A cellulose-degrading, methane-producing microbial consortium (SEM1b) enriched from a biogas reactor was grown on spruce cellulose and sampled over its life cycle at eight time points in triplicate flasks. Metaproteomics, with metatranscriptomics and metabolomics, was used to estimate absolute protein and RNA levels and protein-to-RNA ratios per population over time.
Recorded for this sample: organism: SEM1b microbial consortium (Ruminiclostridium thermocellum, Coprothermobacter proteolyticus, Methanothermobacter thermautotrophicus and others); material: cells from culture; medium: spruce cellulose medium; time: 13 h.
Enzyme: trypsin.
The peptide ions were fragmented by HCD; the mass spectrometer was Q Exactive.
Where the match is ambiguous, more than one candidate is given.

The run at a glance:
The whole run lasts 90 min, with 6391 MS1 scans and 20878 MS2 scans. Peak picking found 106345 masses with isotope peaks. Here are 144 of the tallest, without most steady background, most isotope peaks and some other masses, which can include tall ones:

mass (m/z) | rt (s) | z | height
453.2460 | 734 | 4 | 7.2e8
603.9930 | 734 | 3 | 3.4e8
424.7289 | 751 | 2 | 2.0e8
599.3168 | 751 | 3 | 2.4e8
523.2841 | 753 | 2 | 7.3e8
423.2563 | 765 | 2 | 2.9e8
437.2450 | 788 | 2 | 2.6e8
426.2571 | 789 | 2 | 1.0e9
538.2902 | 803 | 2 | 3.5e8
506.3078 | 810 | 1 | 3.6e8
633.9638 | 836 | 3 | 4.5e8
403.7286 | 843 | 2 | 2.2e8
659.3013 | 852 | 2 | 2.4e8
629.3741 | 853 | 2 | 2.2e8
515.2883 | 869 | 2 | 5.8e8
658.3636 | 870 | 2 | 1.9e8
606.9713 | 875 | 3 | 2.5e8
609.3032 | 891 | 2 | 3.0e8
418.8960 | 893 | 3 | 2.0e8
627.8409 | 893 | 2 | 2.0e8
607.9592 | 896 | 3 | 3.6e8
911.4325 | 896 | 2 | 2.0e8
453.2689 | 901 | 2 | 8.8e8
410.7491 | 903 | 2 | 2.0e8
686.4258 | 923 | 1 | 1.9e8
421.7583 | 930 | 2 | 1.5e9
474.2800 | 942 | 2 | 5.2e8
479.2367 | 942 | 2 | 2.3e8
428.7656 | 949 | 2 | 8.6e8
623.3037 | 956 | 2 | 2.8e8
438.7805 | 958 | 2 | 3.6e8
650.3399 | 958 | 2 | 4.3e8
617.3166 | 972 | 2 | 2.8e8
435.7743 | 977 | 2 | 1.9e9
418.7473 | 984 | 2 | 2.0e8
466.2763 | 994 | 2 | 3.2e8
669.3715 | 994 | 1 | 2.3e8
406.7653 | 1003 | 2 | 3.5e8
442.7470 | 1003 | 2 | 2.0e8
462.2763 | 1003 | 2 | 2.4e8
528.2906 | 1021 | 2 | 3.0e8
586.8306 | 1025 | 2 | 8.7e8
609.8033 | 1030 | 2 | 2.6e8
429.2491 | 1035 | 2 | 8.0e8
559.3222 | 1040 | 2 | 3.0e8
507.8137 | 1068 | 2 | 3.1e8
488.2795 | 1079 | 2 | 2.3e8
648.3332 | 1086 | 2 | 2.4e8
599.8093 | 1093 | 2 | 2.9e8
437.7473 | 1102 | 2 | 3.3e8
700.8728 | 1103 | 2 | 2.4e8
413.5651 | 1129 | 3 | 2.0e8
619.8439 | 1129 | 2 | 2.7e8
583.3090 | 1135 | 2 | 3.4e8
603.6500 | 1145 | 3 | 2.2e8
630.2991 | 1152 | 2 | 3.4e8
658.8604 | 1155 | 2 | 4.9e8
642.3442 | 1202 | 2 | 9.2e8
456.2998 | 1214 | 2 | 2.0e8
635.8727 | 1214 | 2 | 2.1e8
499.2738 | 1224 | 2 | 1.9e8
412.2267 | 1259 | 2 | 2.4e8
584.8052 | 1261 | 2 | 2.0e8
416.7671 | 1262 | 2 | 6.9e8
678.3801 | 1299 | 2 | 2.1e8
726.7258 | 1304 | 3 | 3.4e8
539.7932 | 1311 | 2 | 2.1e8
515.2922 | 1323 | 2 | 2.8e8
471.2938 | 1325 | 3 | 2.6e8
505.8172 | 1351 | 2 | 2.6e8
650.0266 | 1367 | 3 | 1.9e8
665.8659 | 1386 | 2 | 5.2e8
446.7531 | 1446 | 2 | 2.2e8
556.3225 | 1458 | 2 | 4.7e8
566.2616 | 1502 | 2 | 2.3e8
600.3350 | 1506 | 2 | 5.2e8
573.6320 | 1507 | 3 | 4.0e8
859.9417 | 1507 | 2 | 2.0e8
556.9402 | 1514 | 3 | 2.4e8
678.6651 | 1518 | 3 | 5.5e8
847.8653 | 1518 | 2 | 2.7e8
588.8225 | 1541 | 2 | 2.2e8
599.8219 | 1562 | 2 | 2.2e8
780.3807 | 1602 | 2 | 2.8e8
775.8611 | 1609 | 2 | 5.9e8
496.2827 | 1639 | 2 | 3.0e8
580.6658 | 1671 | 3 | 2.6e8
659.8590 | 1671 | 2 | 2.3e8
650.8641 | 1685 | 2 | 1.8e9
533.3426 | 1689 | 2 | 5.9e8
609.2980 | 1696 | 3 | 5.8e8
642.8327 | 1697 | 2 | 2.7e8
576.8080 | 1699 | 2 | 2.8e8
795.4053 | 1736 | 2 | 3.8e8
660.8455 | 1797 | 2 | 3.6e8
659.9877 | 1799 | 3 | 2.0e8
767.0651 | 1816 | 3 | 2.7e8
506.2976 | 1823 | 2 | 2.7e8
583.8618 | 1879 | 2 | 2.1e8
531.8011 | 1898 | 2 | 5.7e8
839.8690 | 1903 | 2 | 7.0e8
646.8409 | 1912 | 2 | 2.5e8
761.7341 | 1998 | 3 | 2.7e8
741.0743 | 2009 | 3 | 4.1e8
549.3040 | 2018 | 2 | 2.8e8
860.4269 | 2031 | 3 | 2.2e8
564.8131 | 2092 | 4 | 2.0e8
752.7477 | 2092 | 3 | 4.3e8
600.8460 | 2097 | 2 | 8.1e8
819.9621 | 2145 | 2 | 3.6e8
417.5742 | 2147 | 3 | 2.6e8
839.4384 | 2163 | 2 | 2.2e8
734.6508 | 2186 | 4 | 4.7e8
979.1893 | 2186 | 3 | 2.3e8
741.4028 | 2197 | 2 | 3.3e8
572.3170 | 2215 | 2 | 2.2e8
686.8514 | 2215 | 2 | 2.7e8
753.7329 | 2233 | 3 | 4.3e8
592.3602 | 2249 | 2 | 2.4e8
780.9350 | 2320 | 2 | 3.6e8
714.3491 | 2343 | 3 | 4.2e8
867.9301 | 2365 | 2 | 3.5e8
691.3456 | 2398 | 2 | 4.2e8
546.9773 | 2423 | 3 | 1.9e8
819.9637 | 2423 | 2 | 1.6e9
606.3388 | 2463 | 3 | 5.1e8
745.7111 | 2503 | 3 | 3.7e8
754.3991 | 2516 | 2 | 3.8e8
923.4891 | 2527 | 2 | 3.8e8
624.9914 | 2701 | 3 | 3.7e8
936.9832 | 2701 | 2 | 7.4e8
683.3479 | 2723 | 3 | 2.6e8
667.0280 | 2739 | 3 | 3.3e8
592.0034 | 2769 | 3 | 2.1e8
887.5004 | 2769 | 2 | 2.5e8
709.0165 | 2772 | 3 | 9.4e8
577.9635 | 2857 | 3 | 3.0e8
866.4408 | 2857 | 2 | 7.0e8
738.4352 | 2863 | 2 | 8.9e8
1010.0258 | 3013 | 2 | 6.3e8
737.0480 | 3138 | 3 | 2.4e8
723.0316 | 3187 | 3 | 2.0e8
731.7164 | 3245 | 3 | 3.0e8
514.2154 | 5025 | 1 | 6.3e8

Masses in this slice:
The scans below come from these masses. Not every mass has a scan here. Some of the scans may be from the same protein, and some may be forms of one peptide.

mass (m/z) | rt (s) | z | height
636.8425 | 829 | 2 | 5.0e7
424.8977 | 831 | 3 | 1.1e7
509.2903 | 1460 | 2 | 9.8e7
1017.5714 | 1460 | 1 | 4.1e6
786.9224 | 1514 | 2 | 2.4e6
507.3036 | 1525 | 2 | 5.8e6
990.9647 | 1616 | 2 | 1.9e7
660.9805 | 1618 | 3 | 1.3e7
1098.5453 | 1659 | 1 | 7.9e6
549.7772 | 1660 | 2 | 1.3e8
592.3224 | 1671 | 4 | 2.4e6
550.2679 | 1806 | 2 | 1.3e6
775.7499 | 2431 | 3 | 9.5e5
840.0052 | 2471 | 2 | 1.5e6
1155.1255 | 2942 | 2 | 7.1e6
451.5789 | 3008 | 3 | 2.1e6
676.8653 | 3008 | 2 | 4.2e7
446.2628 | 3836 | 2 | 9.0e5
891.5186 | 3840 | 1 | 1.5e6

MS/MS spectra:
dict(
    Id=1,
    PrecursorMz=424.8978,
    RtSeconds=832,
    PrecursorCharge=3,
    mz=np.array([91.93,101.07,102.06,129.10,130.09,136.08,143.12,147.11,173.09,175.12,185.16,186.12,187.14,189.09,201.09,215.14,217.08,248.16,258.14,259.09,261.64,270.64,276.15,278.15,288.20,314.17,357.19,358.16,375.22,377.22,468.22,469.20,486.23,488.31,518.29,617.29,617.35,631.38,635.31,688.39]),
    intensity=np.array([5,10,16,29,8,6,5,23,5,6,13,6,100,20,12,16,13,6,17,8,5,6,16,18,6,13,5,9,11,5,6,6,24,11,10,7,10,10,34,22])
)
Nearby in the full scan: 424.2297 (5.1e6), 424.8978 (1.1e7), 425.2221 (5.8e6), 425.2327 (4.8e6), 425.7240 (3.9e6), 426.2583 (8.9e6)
What each peak is: {"147.11": "y1 +K", "276.15": "y2 +E", "375.22": "y3 +V", "488.31": "y4 +L", "617.35": "y5 +E", "688.39": "y6 +A", "186.12": "b2 +GK", "357.19": "b4 +GN", "486.23": "b5 +E", "129.10": "y1-H2O", "130.09": "y1-NH3", "258.14": "y2-H2O", "468.22": "b5-H2O", "469.20": "b5-NH3", "314.17": "internal AEL", "102.06": "immonium E"}
First choice: GKGNEVAELVEK (0.99)

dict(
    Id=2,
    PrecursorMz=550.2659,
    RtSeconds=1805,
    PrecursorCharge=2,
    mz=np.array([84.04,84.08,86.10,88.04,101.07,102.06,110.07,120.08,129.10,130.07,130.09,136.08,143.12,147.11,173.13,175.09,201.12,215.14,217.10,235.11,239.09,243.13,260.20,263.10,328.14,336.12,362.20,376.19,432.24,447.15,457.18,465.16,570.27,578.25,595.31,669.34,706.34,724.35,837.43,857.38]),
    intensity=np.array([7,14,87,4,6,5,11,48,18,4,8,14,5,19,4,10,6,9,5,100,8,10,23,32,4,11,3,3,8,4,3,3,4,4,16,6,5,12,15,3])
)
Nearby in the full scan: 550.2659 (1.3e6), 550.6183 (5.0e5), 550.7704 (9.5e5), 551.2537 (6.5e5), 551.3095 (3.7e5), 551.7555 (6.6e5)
What each peak is: {"147.11": "y1 +K", "260.20": "y2 +I", "432.24": "y4 +GN[Deamidated]", "595.31": "y5 +Y", "724.35": "y6 +E", "837.43": "y7 +L", "263.10": "b2 +DF", "376.19": "b3 +L", "129.10": "y1-H2O", "130.09": "y1-NH3", "706.34": "y6-H2O", "88.04": "a1", "235.11": "a2", "215.14": "internal LE-CO", "243.13": "internal LE", "336.12": "internal YGN[Deamidated]", "465.16": "internal EYGN[Deamidated]", "84.04": "immonium E-H2O", "84.08": "immonium K-NH3", "86.10": "immonium L/I", "102.06": "immonium E", "120.08": "immonium F", "136.08": "immonium Y"}
First choice: DFLEYGN[Deamidated]IK (0.98)

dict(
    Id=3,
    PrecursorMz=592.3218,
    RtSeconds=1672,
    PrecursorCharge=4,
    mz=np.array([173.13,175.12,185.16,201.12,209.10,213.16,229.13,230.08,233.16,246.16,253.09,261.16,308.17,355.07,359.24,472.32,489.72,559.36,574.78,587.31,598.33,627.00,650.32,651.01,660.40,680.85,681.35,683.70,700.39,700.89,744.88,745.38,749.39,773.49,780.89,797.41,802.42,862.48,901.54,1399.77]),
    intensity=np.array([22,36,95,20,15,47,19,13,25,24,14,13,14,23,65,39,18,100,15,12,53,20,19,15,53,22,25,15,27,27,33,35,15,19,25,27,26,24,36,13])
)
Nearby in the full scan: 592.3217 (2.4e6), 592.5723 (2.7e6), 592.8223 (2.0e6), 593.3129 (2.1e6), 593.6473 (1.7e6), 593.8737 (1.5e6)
What each peak is: {"175.12": "y1 +R", "246.16": "y2 +A", "359.24": "y3 +I", "472.32": "y4 +L", "559.36": "y5 +S", "660.40": "y6 +T", "773.49": "y7 +I", "901.54": "y8 +Q", "213.16": "b2 +VI", "749.39": "b7", "862.48": "b8 +I", "229.13": "y2-NH3", "185.16": "a2", "173.13": "internal SL-CO", "201.12": "internal SL", "209.10": "internal AH", "230.08": "internal DN", "253.09": "internal HD", "308.17": "internal VAH"}
First choice: VIVAHDNIPNM[Carbamidomethyl]FGQITSLIAR (0.70)

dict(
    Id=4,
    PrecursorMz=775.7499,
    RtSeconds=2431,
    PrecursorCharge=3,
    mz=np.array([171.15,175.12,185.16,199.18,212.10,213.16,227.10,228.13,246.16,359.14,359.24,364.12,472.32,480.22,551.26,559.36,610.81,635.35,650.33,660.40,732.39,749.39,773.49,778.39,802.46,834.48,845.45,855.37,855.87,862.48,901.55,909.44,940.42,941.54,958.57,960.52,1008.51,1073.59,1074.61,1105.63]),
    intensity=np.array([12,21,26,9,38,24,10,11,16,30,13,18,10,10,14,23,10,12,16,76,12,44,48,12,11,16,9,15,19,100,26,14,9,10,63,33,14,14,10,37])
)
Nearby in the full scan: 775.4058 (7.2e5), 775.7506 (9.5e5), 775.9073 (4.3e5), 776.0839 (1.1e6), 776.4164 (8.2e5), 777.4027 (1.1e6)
What each peak is: {"175.12": "y1 +R", "246.16": "y2 +A", "359.24": "y3 +I", "472.32": "y4 +L", "559.36": "y5 +S", "660.40": "y6 +T", "773.49": "y7 +I", "901.55": "y8 +Q", "958.57": "y9 +G", "1105.63": "y10 +F", "732.39": "y13++ +PNM[Oxidation]", "213.16": "b2 +VI", "635.35": "b6", "749.39": "b7 +N", "862.48": "b8 +I", "610.81": "b11++ +PNM[Oxidation]", "941.54": "y9-NH3", "845.45": "b8-NH3", "185.16": "a2", "834.48": "a8", "212.10": "internal PN", "228.13": "internal NI", "359.14": "internal PNM[Oxidation]", "480.22": "internal HDNI"}
First choice: VIVAHDNIPNM[Oxidation]FGQITSLIAR (0.99)

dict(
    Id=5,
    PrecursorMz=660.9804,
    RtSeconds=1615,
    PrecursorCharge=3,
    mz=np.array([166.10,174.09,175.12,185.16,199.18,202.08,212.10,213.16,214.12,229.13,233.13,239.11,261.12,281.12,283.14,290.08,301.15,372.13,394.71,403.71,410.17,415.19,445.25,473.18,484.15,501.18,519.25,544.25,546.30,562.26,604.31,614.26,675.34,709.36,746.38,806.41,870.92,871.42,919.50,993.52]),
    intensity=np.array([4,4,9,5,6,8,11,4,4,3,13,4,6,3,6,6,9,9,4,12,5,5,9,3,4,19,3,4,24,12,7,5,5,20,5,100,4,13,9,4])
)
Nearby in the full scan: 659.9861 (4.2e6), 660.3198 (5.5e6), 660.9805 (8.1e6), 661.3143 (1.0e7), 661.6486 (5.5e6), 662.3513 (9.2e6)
What each peak is: {"175.12": "y1 +R", "445.25": "y4 +GNV", "546.30": "y5 +T", "709.36": "y6 +Y", "806.41": "y7 +P", "403.71": "y7++", "919.50": "y8 +L", "202.08": "b2 +NS", "301.15": "b3 +V", "415.19": "b4 +N", "562.26": "b5 +F", "394.71": "y7-H2O++", "283.14": "b3-H2O", "544.25": "b5-H2O", "174.09": "a2", "212.10": "internal PN", "214.12": "internal VN", "233.13": "internal PY-CO", "261.12": "internal PY", "290.08": "internal C[Carbamidomethyl]E", "372.13": "internal PNC[Carbamidomethyl]", "501.18": "internal PNC[Carbamidomethyl]E", "614.26": "internal PNC[Carbamidomethyl]EL"}
First choice: NSVNFPNC[Carbamidomethyl]ELPYTGNVR (0.99)
Probable co-eluting peptide: VLILC[Carbamidomethyl]AHDAVAAAASAEAAR [z=3] - b2 213.16, y6 604.31, y7 675.34, y8 746.38, b9 993.52

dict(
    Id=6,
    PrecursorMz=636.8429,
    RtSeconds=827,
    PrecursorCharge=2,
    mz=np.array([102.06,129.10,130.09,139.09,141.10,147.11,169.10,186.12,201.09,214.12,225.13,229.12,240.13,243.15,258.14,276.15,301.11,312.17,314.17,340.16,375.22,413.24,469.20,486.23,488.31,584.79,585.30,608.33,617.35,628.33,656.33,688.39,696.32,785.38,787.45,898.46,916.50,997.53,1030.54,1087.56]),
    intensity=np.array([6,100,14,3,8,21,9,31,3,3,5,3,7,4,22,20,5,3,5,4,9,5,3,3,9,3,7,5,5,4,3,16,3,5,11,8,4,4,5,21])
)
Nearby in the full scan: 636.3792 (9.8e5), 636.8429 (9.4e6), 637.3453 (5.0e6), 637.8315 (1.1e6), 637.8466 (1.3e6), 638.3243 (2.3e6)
The same neutral mass as scan 1, at another charge and at about the same time. The peaks in common include scan 1's b2, b5, y1, y2, y3, y4, y5 and y6.
What each peak is: {"147.11": "y1 +K", "276.15": "y2 +E", "375.22": "y3 +V", "488.31": "y4 +L", "617.35": "y5 +E", "688.39": "y6 +A", "787.45": "y7 +V", "916.50": "y8 +E", "1030.54": "y9 +N", "1087.56": "y10 +G", "608.33": "y11++ +K", "186.12": "b2 +GK", "243.15": "b3 +G", "486.23": "b5 +NE", "585.30": "b6 +V", "656.33": "b7 +A", "785.38": "b8 +E", "898.46": "b9 +L", "997.53": "b10 +V", "129.10": "y1-H2O", "130.09": "y1-NH3", "258.14": "y2-H2O", "169.10": "b2-NH3", "225.13": "b3-H2O", "340.16": "b4-NH3", "469.20": "b5-NH3", "628.33": "p-NH3++", "201.09": "internal AE", "229.12": "internal EV", "301.11": "internal GNE", "314.17": "internal AEL", "413.24": "internal VAEL", "102.06": "immonium E"}
First choice: GKGNEVAELVEK (0.99)

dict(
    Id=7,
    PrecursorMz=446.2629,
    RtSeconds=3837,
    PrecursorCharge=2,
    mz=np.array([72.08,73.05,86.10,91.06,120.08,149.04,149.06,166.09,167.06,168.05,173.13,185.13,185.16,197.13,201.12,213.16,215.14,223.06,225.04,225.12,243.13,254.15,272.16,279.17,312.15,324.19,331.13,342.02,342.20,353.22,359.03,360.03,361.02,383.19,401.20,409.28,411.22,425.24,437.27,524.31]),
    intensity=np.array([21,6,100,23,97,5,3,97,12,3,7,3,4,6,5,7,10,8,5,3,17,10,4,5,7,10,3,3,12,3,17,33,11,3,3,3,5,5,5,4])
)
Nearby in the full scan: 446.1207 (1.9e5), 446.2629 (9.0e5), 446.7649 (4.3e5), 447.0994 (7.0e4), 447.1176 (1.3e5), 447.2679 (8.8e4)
What each peak is: {"166.09": "y1 +F", "279.17": "y2 +L", "243.13": "b2 +EL", "342.20": "b3 +V", "225.12": "b2-H2O", "324.19": "b3-H2O", "437.27": "b4-H2O", "215.14": "a2", "173.13": "internal SL-CO", "185.13": "internal LA", "185.16": "internal LV-CO", "201.12": "internal SL", "213.16": "internal LV", "254.15": "internal LAS-H2O", "272.16": "internal LAS", "72.08": "immonium V", "86.10": "immonium L/I", "120.08": "immonium F"}
First choice: ELVLASLF (0.90)

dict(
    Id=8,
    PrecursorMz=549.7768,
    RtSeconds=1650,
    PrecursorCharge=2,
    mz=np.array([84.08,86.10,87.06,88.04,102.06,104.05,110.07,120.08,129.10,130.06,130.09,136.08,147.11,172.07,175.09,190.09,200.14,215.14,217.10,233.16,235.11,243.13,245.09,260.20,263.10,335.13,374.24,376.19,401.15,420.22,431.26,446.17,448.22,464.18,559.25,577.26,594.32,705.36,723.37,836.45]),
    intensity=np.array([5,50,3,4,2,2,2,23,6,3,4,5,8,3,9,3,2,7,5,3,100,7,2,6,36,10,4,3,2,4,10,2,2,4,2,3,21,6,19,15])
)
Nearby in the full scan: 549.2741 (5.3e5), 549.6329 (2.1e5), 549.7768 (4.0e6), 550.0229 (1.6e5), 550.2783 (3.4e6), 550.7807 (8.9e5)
Relative to scan 2, this peptide measures about 0.98 Da lighter. Recurring here: scan 2's b2, b3, y1 and y2. Shifted by that mass: that scan's y4 to 431.26, y5 to 594.32, y6 to 723.37, y7 to 836.45.
What each peak is: {"147.11": "y1 +K", "260.20": "y2 +I", "374.24": "y3 +N", "431.26": "y4 +G", "594.32": "y5 +Y", "723.37": "y6 +E", "836.45": "y7 +L", "263.10": "b2 +DF", "376.19": "b3 +L", "129.10": "y1-H2O", "130.09": "y1-NH3", "705.36": "y6-H2O", "245.09": "b2-H2O", "88.04": "a1", "235.11": "a2", "172.07": "internal GN", "215.14": "internal LE-CO", "243.13": "internal LE", "335.13": "internal YGN", "448.22": "internal YGNI", "464.18": "internal EYGN", "84.08": "immonium K-NH3", "86.10": "immonium L/I", "87.06": "immonium N", "102.06": "immonium E", "120.08": "immonium F", "136.08": "immonium Y"}
First choice: DFLEYGNIK (0.99)

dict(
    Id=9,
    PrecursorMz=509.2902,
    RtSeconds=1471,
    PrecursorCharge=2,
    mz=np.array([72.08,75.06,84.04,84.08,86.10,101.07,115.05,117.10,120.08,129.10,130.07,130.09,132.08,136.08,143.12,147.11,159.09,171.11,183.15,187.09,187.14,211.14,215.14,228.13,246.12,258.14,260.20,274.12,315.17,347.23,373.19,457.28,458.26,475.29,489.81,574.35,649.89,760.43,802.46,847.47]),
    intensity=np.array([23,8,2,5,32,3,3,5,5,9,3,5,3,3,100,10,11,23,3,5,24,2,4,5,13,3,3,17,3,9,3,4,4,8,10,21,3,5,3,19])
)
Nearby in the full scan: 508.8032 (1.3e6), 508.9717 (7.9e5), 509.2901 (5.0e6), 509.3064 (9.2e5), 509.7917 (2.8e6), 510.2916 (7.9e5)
What each peak is: {"147.11": "y1 +K", "260.20": "y2 +L", "347.23": "y3 +S", "475.29": "y4 +Q", "574.35": "y5 +V", "760.43": "y6 +W", "847.47": "y7 +S", "171.11": "b2 +GI", "258.14": "b3 +S", "129.10": "y1-H2O", "130.09": "y1-NH3", "457.28": "y4-H2O", "458.26": "y4-NH3", "143.12": "a2", "228.13": "internal VQ", "246.12": "internal SW-CO", "274.12": "internal SW", "315.17": "internal VQS", "373.19": "internal SWV", "72.08": "immonium V", "84.04": "immonium Q-NH3", "84.08": "immonium K-NH3", "86.10": "immonium L/I", "101.07": "immonium Q", "159.09": "immonium W"}
First choice: GISWVQSLK (0.99)

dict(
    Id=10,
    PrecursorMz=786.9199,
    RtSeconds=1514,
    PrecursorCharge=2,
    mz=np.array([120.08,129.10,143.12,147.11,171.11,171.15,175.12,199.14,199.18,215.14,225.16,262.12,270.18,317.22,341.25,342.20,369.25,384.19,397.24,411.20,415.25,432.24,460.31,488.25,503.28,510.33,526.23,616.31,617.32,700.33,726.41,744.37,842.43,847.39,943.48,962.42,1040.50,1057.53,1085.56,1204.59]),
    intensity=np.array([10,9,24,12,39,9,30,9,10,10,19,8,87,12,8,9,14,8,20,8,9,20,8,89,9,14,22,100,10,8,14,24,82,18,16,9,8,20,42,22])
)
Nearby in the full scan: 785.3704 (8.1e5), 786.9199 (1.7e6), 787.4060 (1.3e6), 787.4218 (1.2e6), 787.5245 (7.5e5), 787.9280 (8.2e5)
What each peak is: {"147.11": "y1 +K", "317.22": "y3 +AV", "432.24": "y4 +N[Deamidated]", "503.28": "y5 +A", "617.32": "y6 +N", "842.43": "y9 +PGA", "943.48": "y10 +T", "1057.53": "y11 +N", "1204.59": "y12 +F", "171.11": "b2 +GI", "270.18": "b3 +V", "369.25": "b4 +V", "129.10": "y1-H2O", "1040.50": "y11-NH3", "143.12": "a2", "341.25": "a4", "171.15": "internal VV-CO", "199.14": "internal VV", "262.12": "internal FN", "411.20": "internal PGANA", "526.23": "internal PGANAN[Deamidated]", "120.08": "immonium F"}
First choice: GIVVFNTPGANAN[Deamidated]AVK (0.98)

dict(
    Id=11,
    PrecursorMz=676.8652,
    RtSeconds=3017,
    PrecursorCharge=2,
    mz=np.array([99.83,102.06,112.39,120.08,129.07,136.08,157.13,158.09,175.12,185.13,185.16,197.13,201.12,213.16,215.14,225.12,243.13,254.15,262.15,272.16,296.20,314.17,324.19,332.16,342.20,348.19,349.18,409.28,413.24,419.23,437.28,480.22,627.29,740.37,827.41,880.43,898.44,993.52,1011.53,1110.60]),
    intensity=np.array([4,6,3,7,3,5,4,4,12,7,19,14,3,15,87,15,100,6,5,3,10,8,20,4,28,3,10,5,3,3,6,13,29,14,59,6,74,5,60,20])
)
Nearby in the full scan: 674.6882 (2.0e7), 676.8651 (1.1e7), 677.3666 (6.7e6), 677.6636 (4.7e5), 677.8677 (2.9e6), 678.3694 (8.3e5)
Compared with scan 7, this peptide measures about 461.20 Da heavier. Recurring here: scan 7's b2 and b3. Moved by the same mass: that scan's y1 to 627.29 (y5 here), y2 to 740.37 (y6 here).
What each peak is: {"175.12": "y1 +R", "262.15": "y2 +S", "349.18": "y3 +S", "480.22": "y4 +M", "627.29": "y5 +F", "740.37": "y6 +L", "827.41": "y7 +S", "898.44": "y8 +A", "1011.53": "y9 +L", "1110.60": "y10 +V", "243.13": "b2 +EL", "342.20": "b3 +V", "158.09": "y1-NH3", "332.16": "y3-NH3", "880.43": "y8-H2O", "993.52": "y9-H2O", "225.12": "b2-H2O", "324.19": "b3-H2O", "437.28": "b4-H2O", "102.06": "a1", "215.14": "a2", "157.13": "internal LA-CO", "185.13": "internal LA", "185.16": "internal LV-CO", "201.12": "internal SL", "213.16": "internal LV", "254.15": "internal LAS-H2O", "272.16": "internal LAS", "348.19": "internal SLF", "419.23": "internal ASLF", "120.08": "immonium F"}
First choice: ELVLASLFMSSR (0.99)

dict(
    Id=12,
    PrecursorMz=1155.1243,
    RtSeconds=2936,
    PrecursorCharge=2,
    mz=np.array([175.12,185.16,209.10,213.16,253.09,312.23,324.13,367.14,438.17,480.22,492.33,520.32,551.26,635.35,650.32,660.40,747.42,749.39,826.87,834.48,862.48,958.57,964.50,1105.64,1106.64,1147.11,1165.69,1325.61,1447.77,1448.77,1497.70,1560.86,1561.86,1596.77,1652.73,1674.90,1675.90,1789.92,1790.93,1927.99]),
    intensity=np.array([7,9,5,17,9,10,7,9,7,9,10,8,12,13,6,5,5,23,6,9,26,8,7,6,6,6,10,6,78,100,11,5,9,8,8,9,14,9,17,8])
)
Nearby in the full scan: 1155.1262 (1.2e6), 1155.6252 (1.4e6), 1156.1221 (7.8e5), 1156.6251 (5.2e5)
Relative to scan 4, the neutral mass is about 15.99 Da lighter. The peaks in common include scan 4's b2, b6, b7, b8, y1, y6, y9 and y10.
What each peak is: {"175.12": "y1 +R", "660.40": "y6", "958.57": "y9 +GQI", "1105.64": "y10 +F", "1447.77": "y13 +PNM", "1560.86": "y14 +I", "1674.90": "y15 +N", "1789.92": "y16 +D", "213.16": "b2 +VI", "312.23": "b3 +V", "520.32": "b5 +AH", "635.35": "b6 +D", "749.39": "b7 +N", "862.48": "b8 +I", "185.16": "a2", "492.33": "a5", "834.48": "a8", "209.10": "internal AH", "253.09": "internal HD", "324.13": "internal AHD", "367.14": "internal HDN", "438.17": "internal AHDN", "480.22": "internal HDNI", "1106.64": "y10 M+1", "1448.77": "y13 M+1", "1561.86": "y14 M+1", "1675.90": "y15 M+1", "1790.93": "y16 M+1"}
First choice: VIVAHDNIPNMFGQITSLIAR (0.99)

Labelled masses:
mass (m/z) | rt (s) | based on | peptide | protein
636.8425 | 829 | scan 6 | GKGNEVAELVEK | D-3-phosphoglycerate dehydrogenase (A3DJV2)
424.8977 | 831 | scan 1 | GKGNEVAELVEK | D-3-phosphoglycerate dehydrogenase (A3DJV2)
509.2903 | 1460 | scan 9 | GISWVQSLK | D-3-phosphoglycerate dehydrogenase (A3DJV2)
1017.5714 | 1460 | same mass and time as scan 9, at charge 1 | GISWVQSLK | D-3-phosphoglycerate dehydrogenase (A3DJV2)
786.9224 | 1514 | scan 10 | GIVVFNTPGANAN[Deamidated]AVK | D-3-phosphoglycerate dehydrogenase (A3DJV2)
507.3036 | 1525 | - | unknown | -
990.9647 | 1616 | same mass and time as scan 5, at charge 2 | NSVNFPNC[Carbamidomethyl]ELPYTGNVR | D-3-phosphoglycerate dehydrogenase (A3DJV2)
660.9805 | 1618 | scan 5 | NSVNFPNC[Carbamidomethyl]ELPYTGNVR | D-3-phosphoglycerate dehydrogenase (A3DJV2)
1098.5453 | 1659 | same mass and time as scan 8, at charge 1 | DFLEYGNIK | D-3-phosphoglycerate dehydrogenase (A3DJV2)
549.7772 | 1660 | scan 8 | DFLEYGNIK | D-3-phosphoglycerate dehydrogenase (A3DJV2)
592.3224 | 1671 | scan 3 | VIVAHDNIPNM[Carbamidomethyl]FGQITSLIAR (uncertain) | D-3-phosphoglycerate dehydrogenase (A3DJV2), if the peptide is right
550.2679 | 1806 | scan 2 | DFLEYGN[Deamidated]IK | D-3-phosphoglycerate dehydrogenase (A3DJV2)
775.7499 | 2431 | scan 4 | VIVAHDNIPNM[Oxidation]FGQITSLIAR | D-3-phosphoglycerate dehydrogenase (A3DJV2)
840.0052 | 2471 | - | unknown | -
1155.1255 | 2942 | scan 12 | VIVAHDNIPNMFGQITSLIAR | D-3-phosphoglycerate dehydrogenase (A3DJV2)
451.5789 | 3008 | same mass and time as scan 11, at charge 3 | ELVLASLFMSSR | D-3-phosphoglycerate dehydrogenase (A3DJV2)
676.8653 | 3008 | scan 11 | ELVLASLFMSSR | D-3-phosphoglycerate dehydrogenase (A3DJV2)
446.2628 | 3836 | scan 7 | ELVLASLF | D-3-phosphoglycerate dehydrogenase (A3DJV2)
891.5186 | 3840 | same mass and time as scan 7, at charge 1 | ELVLASLF | D-3-phosphoglycerate dehydrogenase (A3DJV2)

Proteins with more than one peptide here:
- Scans 1, 2, 4, 5, 6, 7, 8, 9, 10, 11 and 12: 8 peptides of D-3-phosphoglycerate dehydrogenase (Cthe_3035, A3DJV2, Acetivibrio thermocellus). These scans cover residues 73-100, 105-125 and 294-340 of its 391 residues. Scan 3 may belong here too.